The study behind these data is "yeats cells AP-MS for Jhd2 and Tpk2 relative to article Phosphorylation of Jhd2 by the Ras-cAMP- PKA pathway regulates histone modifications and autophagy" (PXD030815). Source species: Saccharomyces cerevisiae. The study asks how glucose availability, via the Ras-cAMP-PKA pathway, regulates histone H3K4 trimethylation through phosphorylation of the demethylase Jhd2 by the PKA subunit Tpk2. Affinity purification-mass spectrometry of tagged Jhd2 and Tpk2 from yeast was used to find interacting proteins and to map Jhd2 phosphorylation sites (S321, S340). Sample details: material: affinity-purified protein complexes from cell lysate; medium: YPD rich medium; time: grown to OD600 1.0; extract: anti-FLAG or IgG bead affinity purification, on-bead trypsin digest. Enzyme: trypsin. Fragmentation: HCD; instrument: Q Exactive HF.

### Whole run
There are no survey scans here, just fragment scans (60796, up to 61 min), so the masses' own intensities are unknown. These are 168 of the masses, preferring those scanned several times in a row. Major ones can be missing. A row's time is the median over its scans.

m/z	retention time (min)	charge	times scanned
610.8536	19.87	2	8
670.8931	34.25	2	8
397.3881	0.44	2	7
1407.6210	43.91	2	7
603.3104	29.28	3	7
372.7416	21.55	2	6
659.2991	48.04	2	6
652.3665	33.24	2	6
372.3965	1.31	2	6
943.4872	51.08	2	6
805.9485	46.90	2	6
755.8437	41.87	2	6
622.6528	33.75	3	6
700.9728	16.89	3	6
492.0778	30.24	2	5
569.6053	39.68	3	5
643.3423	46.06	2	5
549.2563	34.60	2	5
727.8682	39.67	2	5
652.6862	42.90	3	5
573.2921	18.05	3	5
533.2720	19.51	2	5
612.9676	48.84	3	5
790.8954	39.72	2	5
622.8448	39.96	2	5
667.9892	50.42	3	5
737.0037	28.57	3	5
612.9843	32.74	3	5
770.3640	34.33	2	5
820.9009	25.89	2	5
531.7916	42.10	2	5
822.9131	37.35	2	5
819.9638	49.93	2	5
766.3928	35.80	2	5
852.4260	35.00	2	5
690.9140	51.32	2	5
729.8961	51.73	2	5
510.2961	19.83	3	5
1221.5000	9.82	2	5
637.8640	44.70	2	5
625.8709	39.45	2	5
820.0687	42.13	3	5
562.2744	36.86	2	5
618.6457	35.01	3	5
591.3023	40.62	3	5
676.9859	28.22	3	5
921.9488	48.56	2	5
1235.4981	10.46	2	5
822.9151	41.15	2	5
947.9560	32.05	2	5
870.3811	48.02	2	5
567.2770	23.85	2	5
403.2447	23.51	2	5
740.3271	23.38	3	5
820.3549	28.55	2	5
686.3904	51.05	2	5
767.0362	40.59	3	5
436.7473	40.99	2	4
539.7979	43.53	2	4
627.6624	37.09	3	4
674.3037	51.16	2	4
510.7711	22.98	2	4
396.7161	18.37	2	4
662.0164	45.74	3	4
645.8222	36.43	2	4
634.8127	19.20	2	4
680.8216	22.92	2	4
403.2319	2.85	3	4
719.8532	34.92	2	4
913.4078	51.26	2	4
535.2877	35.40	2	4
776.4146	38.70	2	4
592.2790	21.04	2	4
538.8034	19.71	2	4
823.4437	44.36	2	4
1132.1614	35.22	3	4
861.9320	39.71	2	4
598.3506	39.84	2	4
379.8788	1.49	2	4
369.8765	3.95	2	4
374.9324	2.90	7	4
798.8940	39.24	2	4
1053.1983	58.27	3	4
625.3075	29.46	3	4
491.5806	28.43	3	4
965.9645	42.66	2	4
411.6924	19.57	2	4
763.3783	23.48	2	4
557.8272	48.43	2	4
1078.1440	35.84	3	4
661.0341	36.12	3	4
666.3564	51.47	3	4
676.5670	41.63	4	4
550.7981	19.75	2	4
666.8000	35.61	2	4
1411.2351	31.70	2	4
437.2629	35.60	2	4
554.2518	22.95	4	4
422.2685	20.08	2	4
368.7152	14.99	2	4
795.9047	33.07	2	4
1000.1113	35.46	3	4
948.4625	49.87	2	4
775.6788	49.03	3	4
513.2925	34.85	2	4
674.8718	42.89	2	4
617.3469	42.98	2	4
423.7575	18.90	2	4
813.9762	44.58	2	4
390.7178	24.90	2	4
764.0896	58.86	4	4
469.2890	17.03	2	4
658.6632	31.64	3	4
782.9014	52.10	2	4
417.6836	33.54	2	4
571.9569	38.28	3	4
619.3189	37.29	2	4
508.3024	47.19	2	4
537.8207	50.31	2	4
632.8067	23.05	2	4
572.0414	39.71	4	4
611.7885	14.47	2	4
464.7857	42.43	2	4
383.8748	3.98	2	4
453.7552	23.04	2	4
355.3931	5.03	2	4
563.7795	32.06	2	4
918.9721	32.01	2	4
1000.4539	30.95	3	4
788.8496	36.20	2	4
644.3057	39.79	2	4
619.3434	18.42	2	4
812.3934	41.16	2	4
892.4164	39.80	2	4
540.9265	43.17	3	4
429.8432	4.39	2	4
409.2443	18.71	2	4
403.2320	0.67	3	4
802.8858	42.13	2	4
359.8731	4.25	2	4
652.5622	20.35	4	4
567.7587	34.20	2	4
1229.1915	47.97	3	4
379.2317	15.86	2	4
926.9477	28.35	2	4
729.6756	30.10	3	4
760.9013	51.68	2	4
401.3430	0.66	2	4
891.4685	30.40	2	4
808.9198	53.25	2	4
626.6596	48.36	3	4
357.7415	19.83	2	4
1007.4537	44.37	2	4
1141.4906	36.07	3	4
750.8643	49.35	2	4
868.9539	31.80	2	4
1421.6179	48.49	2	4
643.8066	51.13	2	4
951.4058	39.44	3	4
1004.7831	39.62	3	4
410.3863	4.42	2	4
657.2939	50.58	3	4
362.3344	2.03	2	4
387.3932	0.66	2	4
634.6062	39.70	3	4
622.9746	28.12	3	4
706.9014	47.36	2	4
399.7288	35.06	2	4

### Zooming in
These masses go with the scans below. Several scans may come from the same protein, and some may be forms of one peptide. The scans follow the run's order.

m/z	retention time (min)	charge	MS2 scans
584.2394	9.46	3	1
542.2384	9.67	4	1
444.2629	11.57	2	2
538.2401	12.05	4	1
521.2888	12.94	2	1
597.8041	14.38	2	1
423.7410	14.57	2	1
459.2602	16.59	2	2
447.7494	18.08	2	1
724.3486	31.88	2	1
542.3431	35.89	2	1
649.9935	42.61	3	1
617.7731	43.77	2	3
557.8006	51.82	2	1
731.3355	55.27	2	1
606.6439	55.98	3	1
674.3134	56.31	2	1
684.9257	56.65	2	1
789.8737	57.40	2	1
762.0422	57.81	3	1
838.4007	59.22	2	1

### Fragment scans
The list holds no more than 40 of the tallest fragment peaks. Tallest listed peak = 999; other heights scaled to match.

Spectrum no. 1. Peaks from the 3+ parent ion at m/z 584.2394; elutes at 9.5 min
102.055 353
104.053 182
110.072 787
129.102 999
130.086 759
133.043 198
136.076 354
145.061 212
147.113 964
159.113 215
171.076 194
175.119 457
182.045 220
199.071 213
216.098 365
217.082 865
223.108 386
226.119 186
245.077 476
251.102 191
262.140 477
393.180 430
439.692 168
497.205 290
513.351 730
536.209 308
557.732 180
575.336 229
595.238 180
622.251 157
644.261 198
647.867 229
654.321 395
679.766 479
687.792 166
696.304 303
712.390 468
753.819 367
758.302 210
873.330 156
Peptide call: N[+0.9840]EDQRPHDYSDMDK
Estimated confidence: probable, 95%
From: Chorismate synthase ARO2 (ARO2, P28777)
Peak identities: {"102.055": "imm. E", "104.053": "imm. M", "110.072": "imm. H", "129.102": "y1-H2O", "130.086": "y1-NH3", "136.076": "imm. Y", "147.113": "y1", "217.082": "a2", "223.108": "int(YS-CO)", "245.077": "b2", "251.102": "int(YS)", "262.140": "y2", "393.180": "y3", "439.692": "b7(2+)", "497.205": "b8(2+)", "595.238": "y5", "622.251": "b10(2+)", "644.261": "b5", "679.766": "b11(2+)", "687.792": "y11-NH3(2+)", "696.304": "y11(2+)", "753.819": "y12(2+)", "758.302": "y6", "873.330": "y7"}

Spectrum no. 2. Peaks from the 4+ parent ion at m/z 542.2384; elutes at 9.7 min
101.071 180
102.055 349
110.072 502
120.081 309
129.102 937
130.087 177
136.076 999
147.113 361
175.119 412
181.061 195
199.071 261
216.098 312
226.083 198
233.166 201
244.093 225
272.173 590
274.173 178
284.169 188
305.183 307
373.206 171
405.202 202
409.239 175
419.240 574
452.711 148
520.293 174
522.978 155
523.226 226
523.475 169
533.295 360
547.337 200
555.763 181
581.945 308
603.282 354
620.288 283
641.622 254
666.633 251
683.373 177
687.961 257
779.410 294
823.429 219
Peptide call: NEDQRPHDYSDM[+15.9949]DKFPR
Estimated confidence: probable, 90%
From: Chorismate synthase ARO2 (ARO2, P28777)
Peak identities: {"101.071": "imm. Q", "102.055": "imm. E", "110.072": "imm. H", "120.081": "imm. F", "136.076": "imm. Y", "175.119": "y1", "216.098": "a2", "226.083": "b2-H2O", "244.093": "b2", "272.173": "y2", "274.173": "y4(2+)", "373.206": "y6-CH4SO(2+)", "405.202": "y6(2+)", "419.240": "y3", "452.711": "y14(4+)", "547.337": "y4", "603.282": "y14(3+)", "641.622": "y15(3+)"}

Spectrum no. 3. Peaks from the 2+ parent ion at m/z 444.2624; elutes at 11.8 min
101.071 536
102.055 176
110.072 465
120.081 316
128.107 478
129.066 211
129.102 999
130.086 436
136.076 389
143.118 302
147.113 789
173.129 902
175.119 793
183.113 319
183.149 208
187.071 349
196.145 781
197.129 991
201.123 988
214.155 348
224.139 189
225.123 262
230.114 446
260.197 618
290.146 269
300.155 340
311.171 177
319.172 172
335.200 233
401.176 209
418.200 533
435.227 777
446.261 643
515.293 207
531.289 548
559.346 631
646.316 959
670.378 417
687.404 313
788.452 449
Peptide call: VTQIGEIK
Estimated confidence: confident, 99%
From: Chorismate synthase ARO2 (ARO2, P28777)
Peak identities: {"101.071": "imm. Q", "102.055": "imm. E", "129.102": "y1-H2O", "130.086": "y1-NH3", "147.113": "y1", "173.129": "a2", "183.113": "b2-H2O", "201.123": "b2", "260.197": "y2", "300.155": "int(IGE)", "311.171": "b3-H2O", "335.200": "y6-H2O(2+)", "446.261": "y4", "559.346": "y5", "670.378": "y6-NH3", "687.404": "y6", "788.452": "y7"}

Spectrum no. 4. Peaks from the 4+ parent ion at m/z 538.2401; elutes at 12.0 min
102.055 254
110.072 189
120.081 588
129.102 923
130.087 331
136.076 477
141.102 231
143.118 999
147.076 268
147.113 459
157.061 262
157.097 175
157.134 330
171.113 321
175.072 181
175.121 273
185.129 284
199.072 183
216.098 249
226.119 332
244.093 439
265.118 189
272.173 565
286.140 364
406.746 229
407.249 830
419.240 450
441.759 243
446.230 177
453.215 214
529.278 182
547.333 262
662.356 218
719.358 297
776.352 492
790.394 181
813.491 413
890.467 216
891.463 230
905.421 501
Compared with scan 2, this peptide measures about 15.99 Da lighter. The peaks in common include scan 2's b2, y1, y2, y3 and y4.
Peptide call: NEDQRPHDYSDMDKFPR
Estimated confidence: probable, 85%
Other contenders: something else (unlikely, 15%)
From: Chorismate synthase ARO2 (ARO2, P28777)
Peak identities: {"102.055": "imm. E", "110.072": "imm. H", "120.081": "imm. F", "136.076": "imm. Y", "175.121": "y1", "216.098": "a2", "244.093": "b2", "272.173": "y2", "419.240": "y3", "547.333": "y4", "662.356": "y5"}

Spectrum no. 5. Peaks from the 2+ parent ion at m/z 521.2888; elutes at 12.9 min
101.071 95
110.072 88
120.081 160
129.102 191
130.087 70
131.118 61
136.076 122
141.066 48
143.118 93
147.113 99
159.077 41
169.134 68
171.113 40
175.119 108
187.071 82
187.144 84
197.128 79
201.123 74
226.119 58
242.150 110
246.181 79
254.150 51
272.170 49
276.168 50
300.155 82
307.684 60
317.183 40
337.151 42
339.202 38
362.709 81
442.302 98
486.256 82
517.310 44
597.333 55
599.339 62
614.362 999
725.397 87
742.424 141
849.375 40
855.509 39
Peptide call: ADIQPQLTR
Estimated confidence: confident, 99%
From: Chorismate synthase ARO2 (ARO2, P28777)
Peak identities: {"101.071": "imm. Q", "159.077": "a2", "175.119": "y1", "187.071": "b2", "226.119": "int(QP)", "242.150": "int(IQ)", "276.168": "y2", "300.155": "b3", "307.684": "y5(2+)", "339.202": "int(IQP)", "362.709": "y6-H2O(2+)", "517.310": "y4", "597.333": "y5-NH3", "614.362": "y5", "725.397": "y6-NH3", "742.424": "y6", "855.509": "y7"}

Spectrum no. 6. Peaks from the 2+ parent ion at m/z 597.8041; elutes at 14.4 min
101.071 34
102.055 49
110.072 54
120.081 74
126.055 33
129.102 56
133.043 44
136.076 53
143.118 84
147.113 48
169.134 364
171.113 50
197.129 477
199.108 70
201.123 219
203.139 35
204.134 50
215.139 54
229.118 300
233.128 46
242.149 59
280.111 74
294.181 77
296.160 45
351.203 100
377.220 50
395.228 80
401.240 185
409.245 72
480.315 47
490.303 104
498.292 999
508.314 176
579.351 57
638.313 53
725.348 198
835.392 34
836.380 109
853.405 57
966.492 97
Peptide call: VEIQSGTEFGK
Estimated confidence: confident, 99%
From: Chorismate synthase ARO2 (ARO2, P28777)
Peak identities: {"101.071": "imm. Q", "102.055": "imm. E", "120.081": "imm. F", "129.102": "y1-H2O", "147.113": "y1", "201.123": "a2", "204.134": "y2", "229.118": "b2", "351.203": "y3", "638.313": "y6", "725.348": "y7", "835.392": "y8-H2O", "836.380": "y8-NH3", "853.405": "y8", "966.492": "y9"}

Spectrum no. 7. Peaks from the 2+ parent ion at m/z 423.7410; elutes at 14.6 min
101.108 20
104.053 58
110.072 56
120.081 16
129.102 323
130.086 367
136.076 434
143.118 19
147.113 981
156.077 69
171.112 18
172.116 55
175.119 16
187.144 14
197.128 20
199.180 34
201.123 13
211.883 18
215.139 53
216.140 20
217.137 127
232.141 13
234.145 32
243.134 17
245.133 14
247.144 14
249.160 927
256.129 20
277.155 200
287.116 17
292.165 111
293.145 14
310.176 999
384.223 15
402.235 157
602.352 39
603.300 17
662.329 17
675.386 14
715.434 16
Peptide call: MLSIPASK
Estimated confidence: probable, 95%
From: Chorismate synthase ARO2 (ARO2, P28777)
Peak identities: {"101.108": "imm. K", "104.053": "imm. M", "129.102": "y1-H2O", "130.086": "y1-NH3", "147.113": "y1", "201.123": "int(LS)", "217.137": "a2", "234.145": "y2", "245.133": "b2", "249.160": "y5-H2O(2+)", "256.129": "int(PAS)", "384.223": "y4-H2O", "402.235": "y4", "602.352": "y6", "715.434": "y7"}

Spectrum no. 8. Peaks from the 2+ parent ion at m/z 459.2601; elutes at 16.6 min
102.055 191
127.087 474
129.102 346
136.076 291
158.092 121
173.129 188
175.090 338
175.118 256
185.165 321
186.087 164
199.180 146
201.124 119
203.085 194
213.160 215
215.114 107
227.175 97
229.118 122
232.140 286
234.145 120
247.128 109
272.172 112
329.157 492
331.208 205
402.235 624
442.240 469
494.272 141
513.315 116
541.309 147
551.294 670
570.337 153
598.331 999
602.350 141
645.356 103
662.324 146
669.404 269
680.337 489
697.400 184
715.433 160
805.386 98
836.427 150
Relative to scan 7, this peptide measures about 71.04 Da heavier. Shared peaks include that scan's y2, y4, y6 and y7.
Peptide call: AMLSIPASK
Estimated confidence: confident, 99%
From: Chorismate synthase ARO2 (ARO2, P28777)
Peak identities: {"129.102": "y1-H2O", "175.090": "a2", "203.085": "b2", "234.145": "y2", "402.235": "y4", "602.350": "y6", "715.433": "y7"}

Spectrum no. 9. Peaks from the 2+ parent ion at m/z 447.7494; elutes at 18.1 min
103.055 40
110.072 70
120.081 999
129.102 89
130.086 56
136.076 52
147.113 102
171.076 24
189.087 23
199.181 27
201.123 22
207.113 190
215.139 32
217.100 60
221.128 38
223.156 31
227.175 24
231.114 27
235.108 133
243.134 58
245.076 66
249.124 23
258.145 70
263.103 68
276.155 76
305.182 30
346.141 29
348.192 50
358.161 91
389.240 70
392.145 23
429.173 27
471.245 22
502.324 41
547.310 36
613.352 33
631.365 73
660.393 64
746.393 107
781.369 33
Peptide call: SFLLESAK
Estimated confidence: probable, 95%
From: Anthranilate synthase component 1 (TRP2, P00899)
Peak identities: {"120.081": "imm. F", "129.102": "y1-H2O", "130.086": "y1-NH3", "147.113": "y1", "199.181": "int(LL-CO)", "201.123": "y2-NH3", "207.113": "a2", "215.139": "int(LE-CO)", "217.100": "b2-H2O", "227.175": "int(LL)", "235.108": "b2", "243.134": "int(LE)", "305.182": "y3", "348.192": "b3", "547.310": "y5", "660.393": "y6"}

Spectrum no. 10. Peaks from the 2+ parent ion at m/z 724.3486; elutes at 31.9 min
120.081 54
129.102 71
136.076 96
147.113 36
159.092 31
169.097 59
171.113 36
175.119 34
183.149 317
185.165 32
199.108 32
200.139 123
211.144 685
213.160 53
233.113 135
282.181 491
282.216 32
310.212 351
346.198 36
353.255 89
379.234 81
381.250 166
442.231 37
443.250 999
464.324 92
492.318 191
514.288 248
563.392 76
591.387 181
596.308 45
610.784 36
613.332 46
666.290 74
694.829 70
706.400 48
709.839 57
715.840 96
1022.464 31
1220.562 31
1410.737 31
Peptide call: NLPTGLGEPC[+57.0215]FDK
Estimated confidence: probable, 90%
From: Chorismate synthase ARO2 (ARO2, P28777)
Peak identities: {"120.081": "imm. F", "129.102": "y1-H2O", "147.113": "y1", "200.139": "a2", "610.784": "y11(2+)", "666.290": "y5", "715.840": "precursor-NH3(2+)", "1022.464": "y9", "1220.562": "y11"}

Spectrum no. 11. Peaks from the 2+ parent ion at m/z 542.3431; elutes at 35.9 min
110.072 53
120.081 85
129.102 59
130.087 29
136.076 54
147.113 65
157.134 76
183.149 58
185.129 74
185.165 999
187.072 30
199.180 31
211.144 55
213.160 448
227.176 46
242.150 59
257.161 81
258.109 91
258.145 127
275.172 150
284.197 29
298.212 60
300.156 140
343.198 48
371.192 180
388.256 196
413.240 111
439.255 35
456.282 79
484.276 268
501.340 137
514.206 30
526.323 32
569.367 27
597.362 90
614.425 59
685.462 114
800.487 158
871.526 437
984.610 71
Peptide call: VLADALLIQK
Estimated confidence: confident, 99%
From: Chorismate synthase ARO2 (ARO2, P28777)
Peak identities: {"129.102": "y1-H2O", "130.087": "y1-NH3", "147.113": "y1", "157.134": "int(LA-CO)", "185.129": "int(LA)", "185.165": "a2", "187.072": "int(AD)", "199.180": "int(LL-CO)", "213.160": "b2", "227.176": "int(LL)", "242.150": "int(IQ)", "257.161": "y2-H2O", "258.109": "int(ADA)", "258.145": "y2-NH3", "275.172": "y2", "284.197": "b3", "298.212": "int(ALL)", "300.156": "int(LAD)", "371.192": "int(LADA)", "388.256": "y3", "413.240": "int(DALL)", "501.340": "y4", "614.425": "y5", "685.462": "y6", "800.487": "y7", "871.526": "y8", "984.610": "y9"}

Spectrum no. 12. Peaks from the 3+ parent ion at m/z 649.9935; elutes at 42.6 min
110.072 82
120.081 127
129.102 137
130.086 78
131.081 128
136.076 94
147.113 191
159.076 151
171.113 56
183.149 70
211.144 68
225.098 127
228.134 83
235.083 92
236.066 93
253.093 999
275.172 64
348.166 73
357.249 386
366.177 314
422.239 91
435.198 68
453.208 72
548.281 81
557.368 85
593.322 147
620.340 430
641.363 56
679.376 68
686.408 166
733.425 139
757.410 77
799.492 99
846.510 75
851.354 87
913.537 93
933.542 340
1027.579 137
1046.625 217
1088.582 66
Peptide call: KLDSLEALGAVNDIC[+57.0215]SDK
Estimated confidence: possible, 60%
Other contenders: something else (possible, 40%)
From: Sodium/potassium exporting P-type ATPase 1 (ENA1, P13587) (or a close relative), if the peptide is right
Peak identities: {"129.102": "y1-H2O", "130.086": "y1-NH3", "147.113": "y1", "757.410": "b7", "851.354": "y7"}

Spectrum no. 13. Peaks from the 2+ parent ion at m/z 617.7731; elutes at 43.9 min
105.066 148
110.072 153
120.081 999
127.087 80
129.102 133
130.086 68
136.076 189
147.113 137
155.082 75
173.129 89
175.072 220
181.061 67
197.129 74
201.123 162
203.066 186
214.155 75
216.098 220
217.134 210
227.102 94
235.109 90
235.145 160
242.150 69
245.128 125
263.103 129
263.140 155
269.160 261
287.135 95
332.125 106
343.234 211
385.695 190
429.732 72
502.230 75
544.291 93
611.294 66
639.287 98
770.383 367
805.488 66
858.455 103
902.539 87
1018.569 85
Peptide call: DSFDPEFQHL
Estimated confidence: likely, 70%
Other contenders: something else (unlikely, 30%)
From: Chorismate synthase ARO2 (ARO2, P28777), if the peptide is right
Peak identities: {"110.072": "imm. H", "120.081": "imm. F", "175.072": "a2", "203.066": "b2", "227.102": "int(PE)", "235.109": "int(SF)", "263.103": "int(FD)", "269.160": "y2", "332.125": "b3-H2O", "385.695": "y6(2+)", "502.230": "int(PEFQ)", "544.291": "y4", "639.287": "int(PEFQH)", "770.383": "y6"}

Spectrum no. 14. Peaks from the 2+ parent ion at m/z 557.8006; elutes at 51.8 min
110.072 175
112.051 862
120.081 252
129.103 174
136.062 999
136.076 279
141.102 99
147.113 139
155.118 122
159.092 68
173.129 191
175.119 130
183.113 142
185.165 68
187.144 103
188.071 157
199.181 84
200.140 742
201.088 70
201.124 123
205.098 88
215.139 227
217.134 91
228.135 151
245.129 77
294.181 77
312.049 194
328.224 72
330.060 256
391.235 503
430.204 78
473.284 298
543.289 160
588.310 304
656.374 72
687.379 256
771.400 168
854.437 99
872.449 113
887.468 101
Peptide call: NIYFSVPFK
Estimated confidence: likely, 65%
Other contenders: something else (unlikely, 35%)
From: Chorismate synthase ARO2 (ARO2, P28777), if the peptide is right
Peak identities: {"120.081": "imm. F", "129.103": "y1-H2O", "136.076": "imm. Y", "147.113": "y1", "200.140": "a2", "228.135": "b2", "294.181": "y2", "391.235": "y3", "887.468": "y7"}

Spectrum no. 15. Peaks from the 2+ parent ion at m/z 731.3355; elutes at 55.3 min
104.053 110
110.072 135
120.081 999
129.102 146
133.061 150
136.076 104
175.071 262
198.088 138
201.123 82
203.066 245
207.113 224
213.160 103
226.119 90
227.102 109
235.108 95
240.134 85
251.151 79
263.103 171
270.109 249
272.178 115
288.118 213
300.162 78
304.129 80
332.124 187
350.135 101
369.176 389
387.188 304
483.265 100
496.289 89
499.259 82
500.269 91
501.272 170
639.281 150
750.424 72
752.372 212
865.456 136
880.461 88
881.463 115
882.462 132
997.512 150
Peptide call: DSFDPEFQHLLN
Estimated confidence: likely, 80%
Other contenders: something else (unlikely, 20%)
From: Chorismate synthase ARO2 (ARO2, P28777), if the peptide is right
Peak identities: {"110.072": "imm. H", "120.081": "imm. F", "133.061": "y1", "175.071": "a2", "203.066": "b2", "332.124": "b3-H2O", "350.135": "b3", "496.289": "y4", "499.259": "y8(2+)", "752.372": "int(PEFQHL)", "997.512": "y8"}

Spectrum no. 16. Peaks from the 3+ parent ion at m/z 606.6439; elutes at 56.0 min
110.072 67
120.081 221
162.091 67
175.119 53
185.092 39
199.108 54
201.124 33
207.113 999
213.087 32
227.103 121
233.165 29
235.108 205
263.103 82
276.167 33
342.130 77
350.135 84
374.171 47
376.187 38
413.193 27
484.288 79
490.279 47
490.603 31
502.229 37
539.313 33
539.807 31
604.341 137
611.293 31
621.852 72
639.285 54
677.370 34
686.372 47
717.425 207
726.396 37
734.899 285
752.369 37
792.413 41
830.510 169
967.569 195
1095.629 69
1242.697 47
Peptide call: SFDPEFQHLLNTITR
Estimated confidence: confident, 99%
From: Chorismate synthase ARO2 (ARO2, P28777)
Peak identities: {"110.072": "imm. H", "120.081": "imm. F", "175.119": "y1", "185.092": "int(DP-CO)", "199.108": "int(PE-CO)", "207.113": "a2", "213.087": "int(DP)", "227.103": "int(PE)", "235.108": "b2", "263.103": "int(FD)", "276.167": "y2", "342.130": "int(DPE)", "350.135": "b3", "374.171": "int(PEF)", "413.193": "int(FQH)", "484.288": "y8(2+)", "502.229": "int(PEFQ)", "539.313": "y9-H2O(2+)", "539.807": "y9-NH3(2+)", "604.341": "y5", "621.852": "y10(2+)", "639.285": "int(PEFQH)", "677.370": "y11-H2O(2+)", "686.372": "y11(2+)", "717.425": "y6", "734.899": "y12(2+)", "752.369": "int(PEFQHL)", "792.413": "y13(2+)", "830.510": "y7", "967.569": "y8", "1095.629": "y9", "1242.697": "y10"}

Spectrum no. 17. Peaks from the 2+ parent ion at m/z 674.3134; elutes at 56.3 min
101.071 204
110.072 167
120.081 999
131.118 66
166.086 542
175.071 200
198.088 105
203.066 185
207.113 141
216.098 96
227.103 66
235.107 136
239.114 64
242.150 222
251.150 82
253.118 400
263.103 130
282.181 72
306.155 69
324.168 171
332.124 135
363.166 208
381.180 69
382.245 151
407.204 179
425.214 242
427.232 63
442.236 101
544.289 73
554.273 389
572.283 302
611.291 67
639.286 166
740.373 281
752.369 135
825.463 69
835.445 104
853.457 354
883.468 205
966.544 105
Peptide call: DSFDPEFQHLL
Estimated confidence: possible, 60%
Other contenders: something else (possible, 40%)
From: Chorismate synthase ARO2 (ARO2, P28777), if the peptide is right
Peak identities: {"101.071": "imm. Q", "110.072": "imm. H", "120.081": "imm. F", "175.071": "a2", "203.066": "b2", "332.124": "b3-H2O", "382.245": "y3", "442.236": "y7(2+)", "639.286": "int(PEFQH)", "752.369": "int(PEFQHL)", "883.468": "y7"}

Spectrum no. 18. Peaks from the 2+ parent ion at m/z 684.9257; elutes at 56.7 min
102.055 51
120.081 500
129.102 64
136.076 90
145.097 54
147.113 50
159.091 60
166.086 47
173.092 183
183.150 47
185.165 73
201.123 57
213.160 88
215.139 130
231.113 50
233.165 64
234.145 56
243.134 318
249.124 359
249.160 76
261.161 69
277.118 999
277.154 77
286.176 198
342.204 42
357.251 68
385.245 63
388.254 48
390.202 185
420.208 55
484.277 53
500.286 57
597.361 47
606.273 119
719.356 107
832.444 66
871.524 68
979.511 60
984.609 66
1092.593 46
Relative to scan 11, this peptide measures about 285.17 Da heavier. Shared peaks include scan 11's y1, y3, y8 and y9.
Peptide call: TALVLADALLIQK
Estimated confidence: probable, 90%
From: Chorismate synthase ARO2 (ARO2, P28777)
Peak identities: {"129.102": "y1-H2O", "145.097": "a2", "147.113": "y1", "173.092": "b2", "286.176": "b3", "357.251": "a4", "385.245": "b4", "388.254": "y3", "871.524": "y8", "984.609": "y9"}

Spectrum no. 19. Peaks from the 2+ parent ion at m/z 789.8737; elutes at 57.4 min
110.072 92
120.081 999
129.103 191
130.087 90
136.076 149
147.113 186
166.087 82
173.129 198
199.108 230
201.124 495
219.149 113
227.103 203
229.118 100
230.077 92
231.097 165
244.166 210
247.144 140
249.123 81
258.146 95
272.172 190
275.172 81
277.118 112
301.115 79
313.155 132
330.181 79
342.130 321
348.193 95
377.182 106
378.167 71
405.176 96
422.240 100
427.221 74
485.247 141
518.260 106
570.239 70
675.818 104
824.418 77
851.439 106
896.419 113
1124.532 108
Peptide call: DLPEDIDMDLFQK
Estimated confidence: confident, 99%
From: Sodium/potassium exporting P-type ATPase 1 (ENA1, P13587) (or a close relative)
Peak identities: {"120.081": "imm. F", "129.103": "y1-H2O", "130.087": "y1-NH3", "147.113": "y1", "199.108": "int(PE-CO)", "201.124": "a2", "227.103": "int(PE)", "229.118": "b2", "258.146": "y2-NH3", "275.172": "y2", "342.130": "int(PED)", "422.240": "y3", "570.239": "b5", "675.818": "y11(2+)", "896.419": "y7", "1124.532": "y9"}

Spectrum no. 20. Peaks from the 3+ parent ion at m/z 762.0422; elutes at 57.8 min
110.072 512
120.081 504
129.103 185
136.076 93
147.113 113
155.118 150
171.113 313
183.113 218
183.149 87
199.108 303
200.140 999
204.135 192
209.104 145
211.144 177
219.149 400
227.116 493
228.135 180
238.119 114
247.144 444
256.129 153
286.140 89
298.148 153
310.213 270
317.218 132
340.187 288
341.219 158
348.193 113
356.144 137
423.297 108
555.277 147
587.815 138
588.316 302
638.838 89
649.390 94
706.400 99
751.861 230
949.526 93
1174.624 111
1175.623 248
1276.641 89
Peptide call: NLPTGLGEPC[+57.0215]FDKLEAMLAHA
Estimated confidence: possible, 60%
Other contenders: something else (possible, 40%)
From: Chorismate synthase ARO2 (ARO2, P28777), if the peptide is right
Peak identities: {"110.072": "imm. H", "120.081": "imm. F", "200.140": "a2", "209.104": "y2-H2O", "227.116": "y2", "228.135": "b2", "238.119": "int(PTG-H2O)", "256.129": "int(PTG)", "298.148": "y3", "555.277": "int(PTGLGE)", "751.861": "y13(2+)"}

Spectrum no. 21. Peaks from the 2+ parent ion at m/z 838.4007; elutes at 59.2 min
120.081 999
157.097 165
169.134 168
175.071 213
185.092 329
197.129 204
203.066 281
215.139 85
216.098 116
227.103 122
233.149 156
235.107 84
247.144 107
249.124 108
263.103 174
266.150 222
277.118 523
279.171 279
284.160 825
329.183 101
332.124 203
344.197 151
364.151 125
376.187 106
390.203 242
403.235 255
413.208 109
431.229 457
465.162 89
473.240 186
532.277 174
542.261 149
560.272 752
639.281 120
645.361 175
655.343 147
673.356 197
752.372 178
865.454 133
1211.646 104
Peptide call: DSFDPEFQHLLNTI
Estimated confidence: possible, 60%
Other contenders: something else (possible, 40%)
From: Chorismate synthase ARO2 (ARO2, P28777), if the peptide is right
Peak identities: {"120.081": "imm. F", "175.071": "a2", "203.066": "b2", "215.139": "y2-H2O", "233.149": "y2", "329.183": "y3-H2O", "332.124": "b3-H2O", "465.162": "b4", "752.372": "int(PEFQHL)", "1211.646": "y10"}

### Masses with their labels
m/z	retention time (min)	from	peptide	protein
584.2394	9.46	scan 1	N[+0.9840]EDQRPHDYSDMDK	ARO2
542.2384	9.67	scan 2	NEDQRPHDYSDM[+15.9949]DKFPR	ARO2
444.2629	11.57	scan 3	VTQIGEIK	ARO2
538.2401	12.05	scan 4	NEDQRPHDYSDMDKFPR	ARO2
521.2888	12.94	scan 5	ADIQPQLTR	ARO2
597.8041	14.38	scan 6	VEIQSGTEFGK	ARO2
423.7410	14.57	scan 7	MLSIPASK	ARO2
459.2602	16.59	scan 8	AMLSIPASK	ARO2
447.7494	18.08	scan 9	SFLLESAK	TRP2
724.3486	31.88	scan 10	NLPTGLGEPC[+57.0215]FDK	ARO2
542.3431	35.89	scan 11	VLADALLIQK	ARO2
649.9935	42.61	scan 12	KLDSLEALGAVNDIC[+57.0215]SDK (uncertain)	ENA1 (or a close relative), if the peptide is right
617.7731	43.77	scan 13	DSFDPEFQHL (uncertain)	ARO2, if the peptide is right
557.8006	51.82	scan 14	NIYFSVPFK (uncertain)	ARO2, if the peptide is right
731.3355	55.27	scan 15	DSFDPEFQHLLN (uncertain)	ARO2, if the peptide is right
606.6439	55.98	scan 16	SFDPEFQHLLNTITR	ARO2
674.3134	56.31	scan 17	DSFDPEFQHLL (uncertain)	ARO2, if the peptide is right
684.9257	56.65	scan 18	TALVLADALLIQK	ARO2
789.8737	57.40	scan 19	DLPEDIDMDLFQK	ENA1 (or a close relative)
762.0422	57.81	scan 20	NLPTGLGEPC[+57.0215]FDKLEAMLAHA (uncertain)	ARO2, if the peptide is right
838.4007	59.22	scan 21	DSFDPEFQHLLNTI (uncertain)	ARO2, if the peptide is right

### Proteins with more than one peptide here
- Scans 1, 2, 3, 4, 5, 6, 7, 8, 10, 11, 16 and 18: 11 peptides of Chorismate synthase ARO2 (ARO2, P28777). These scans cover residues 37-45, 63-73, 85-101, 155-162, 167-181, 225-237, 245-253 and 354-366 of its 376 residues. Scans 13, 14, 15, 17, 20 and 21 may belong here too.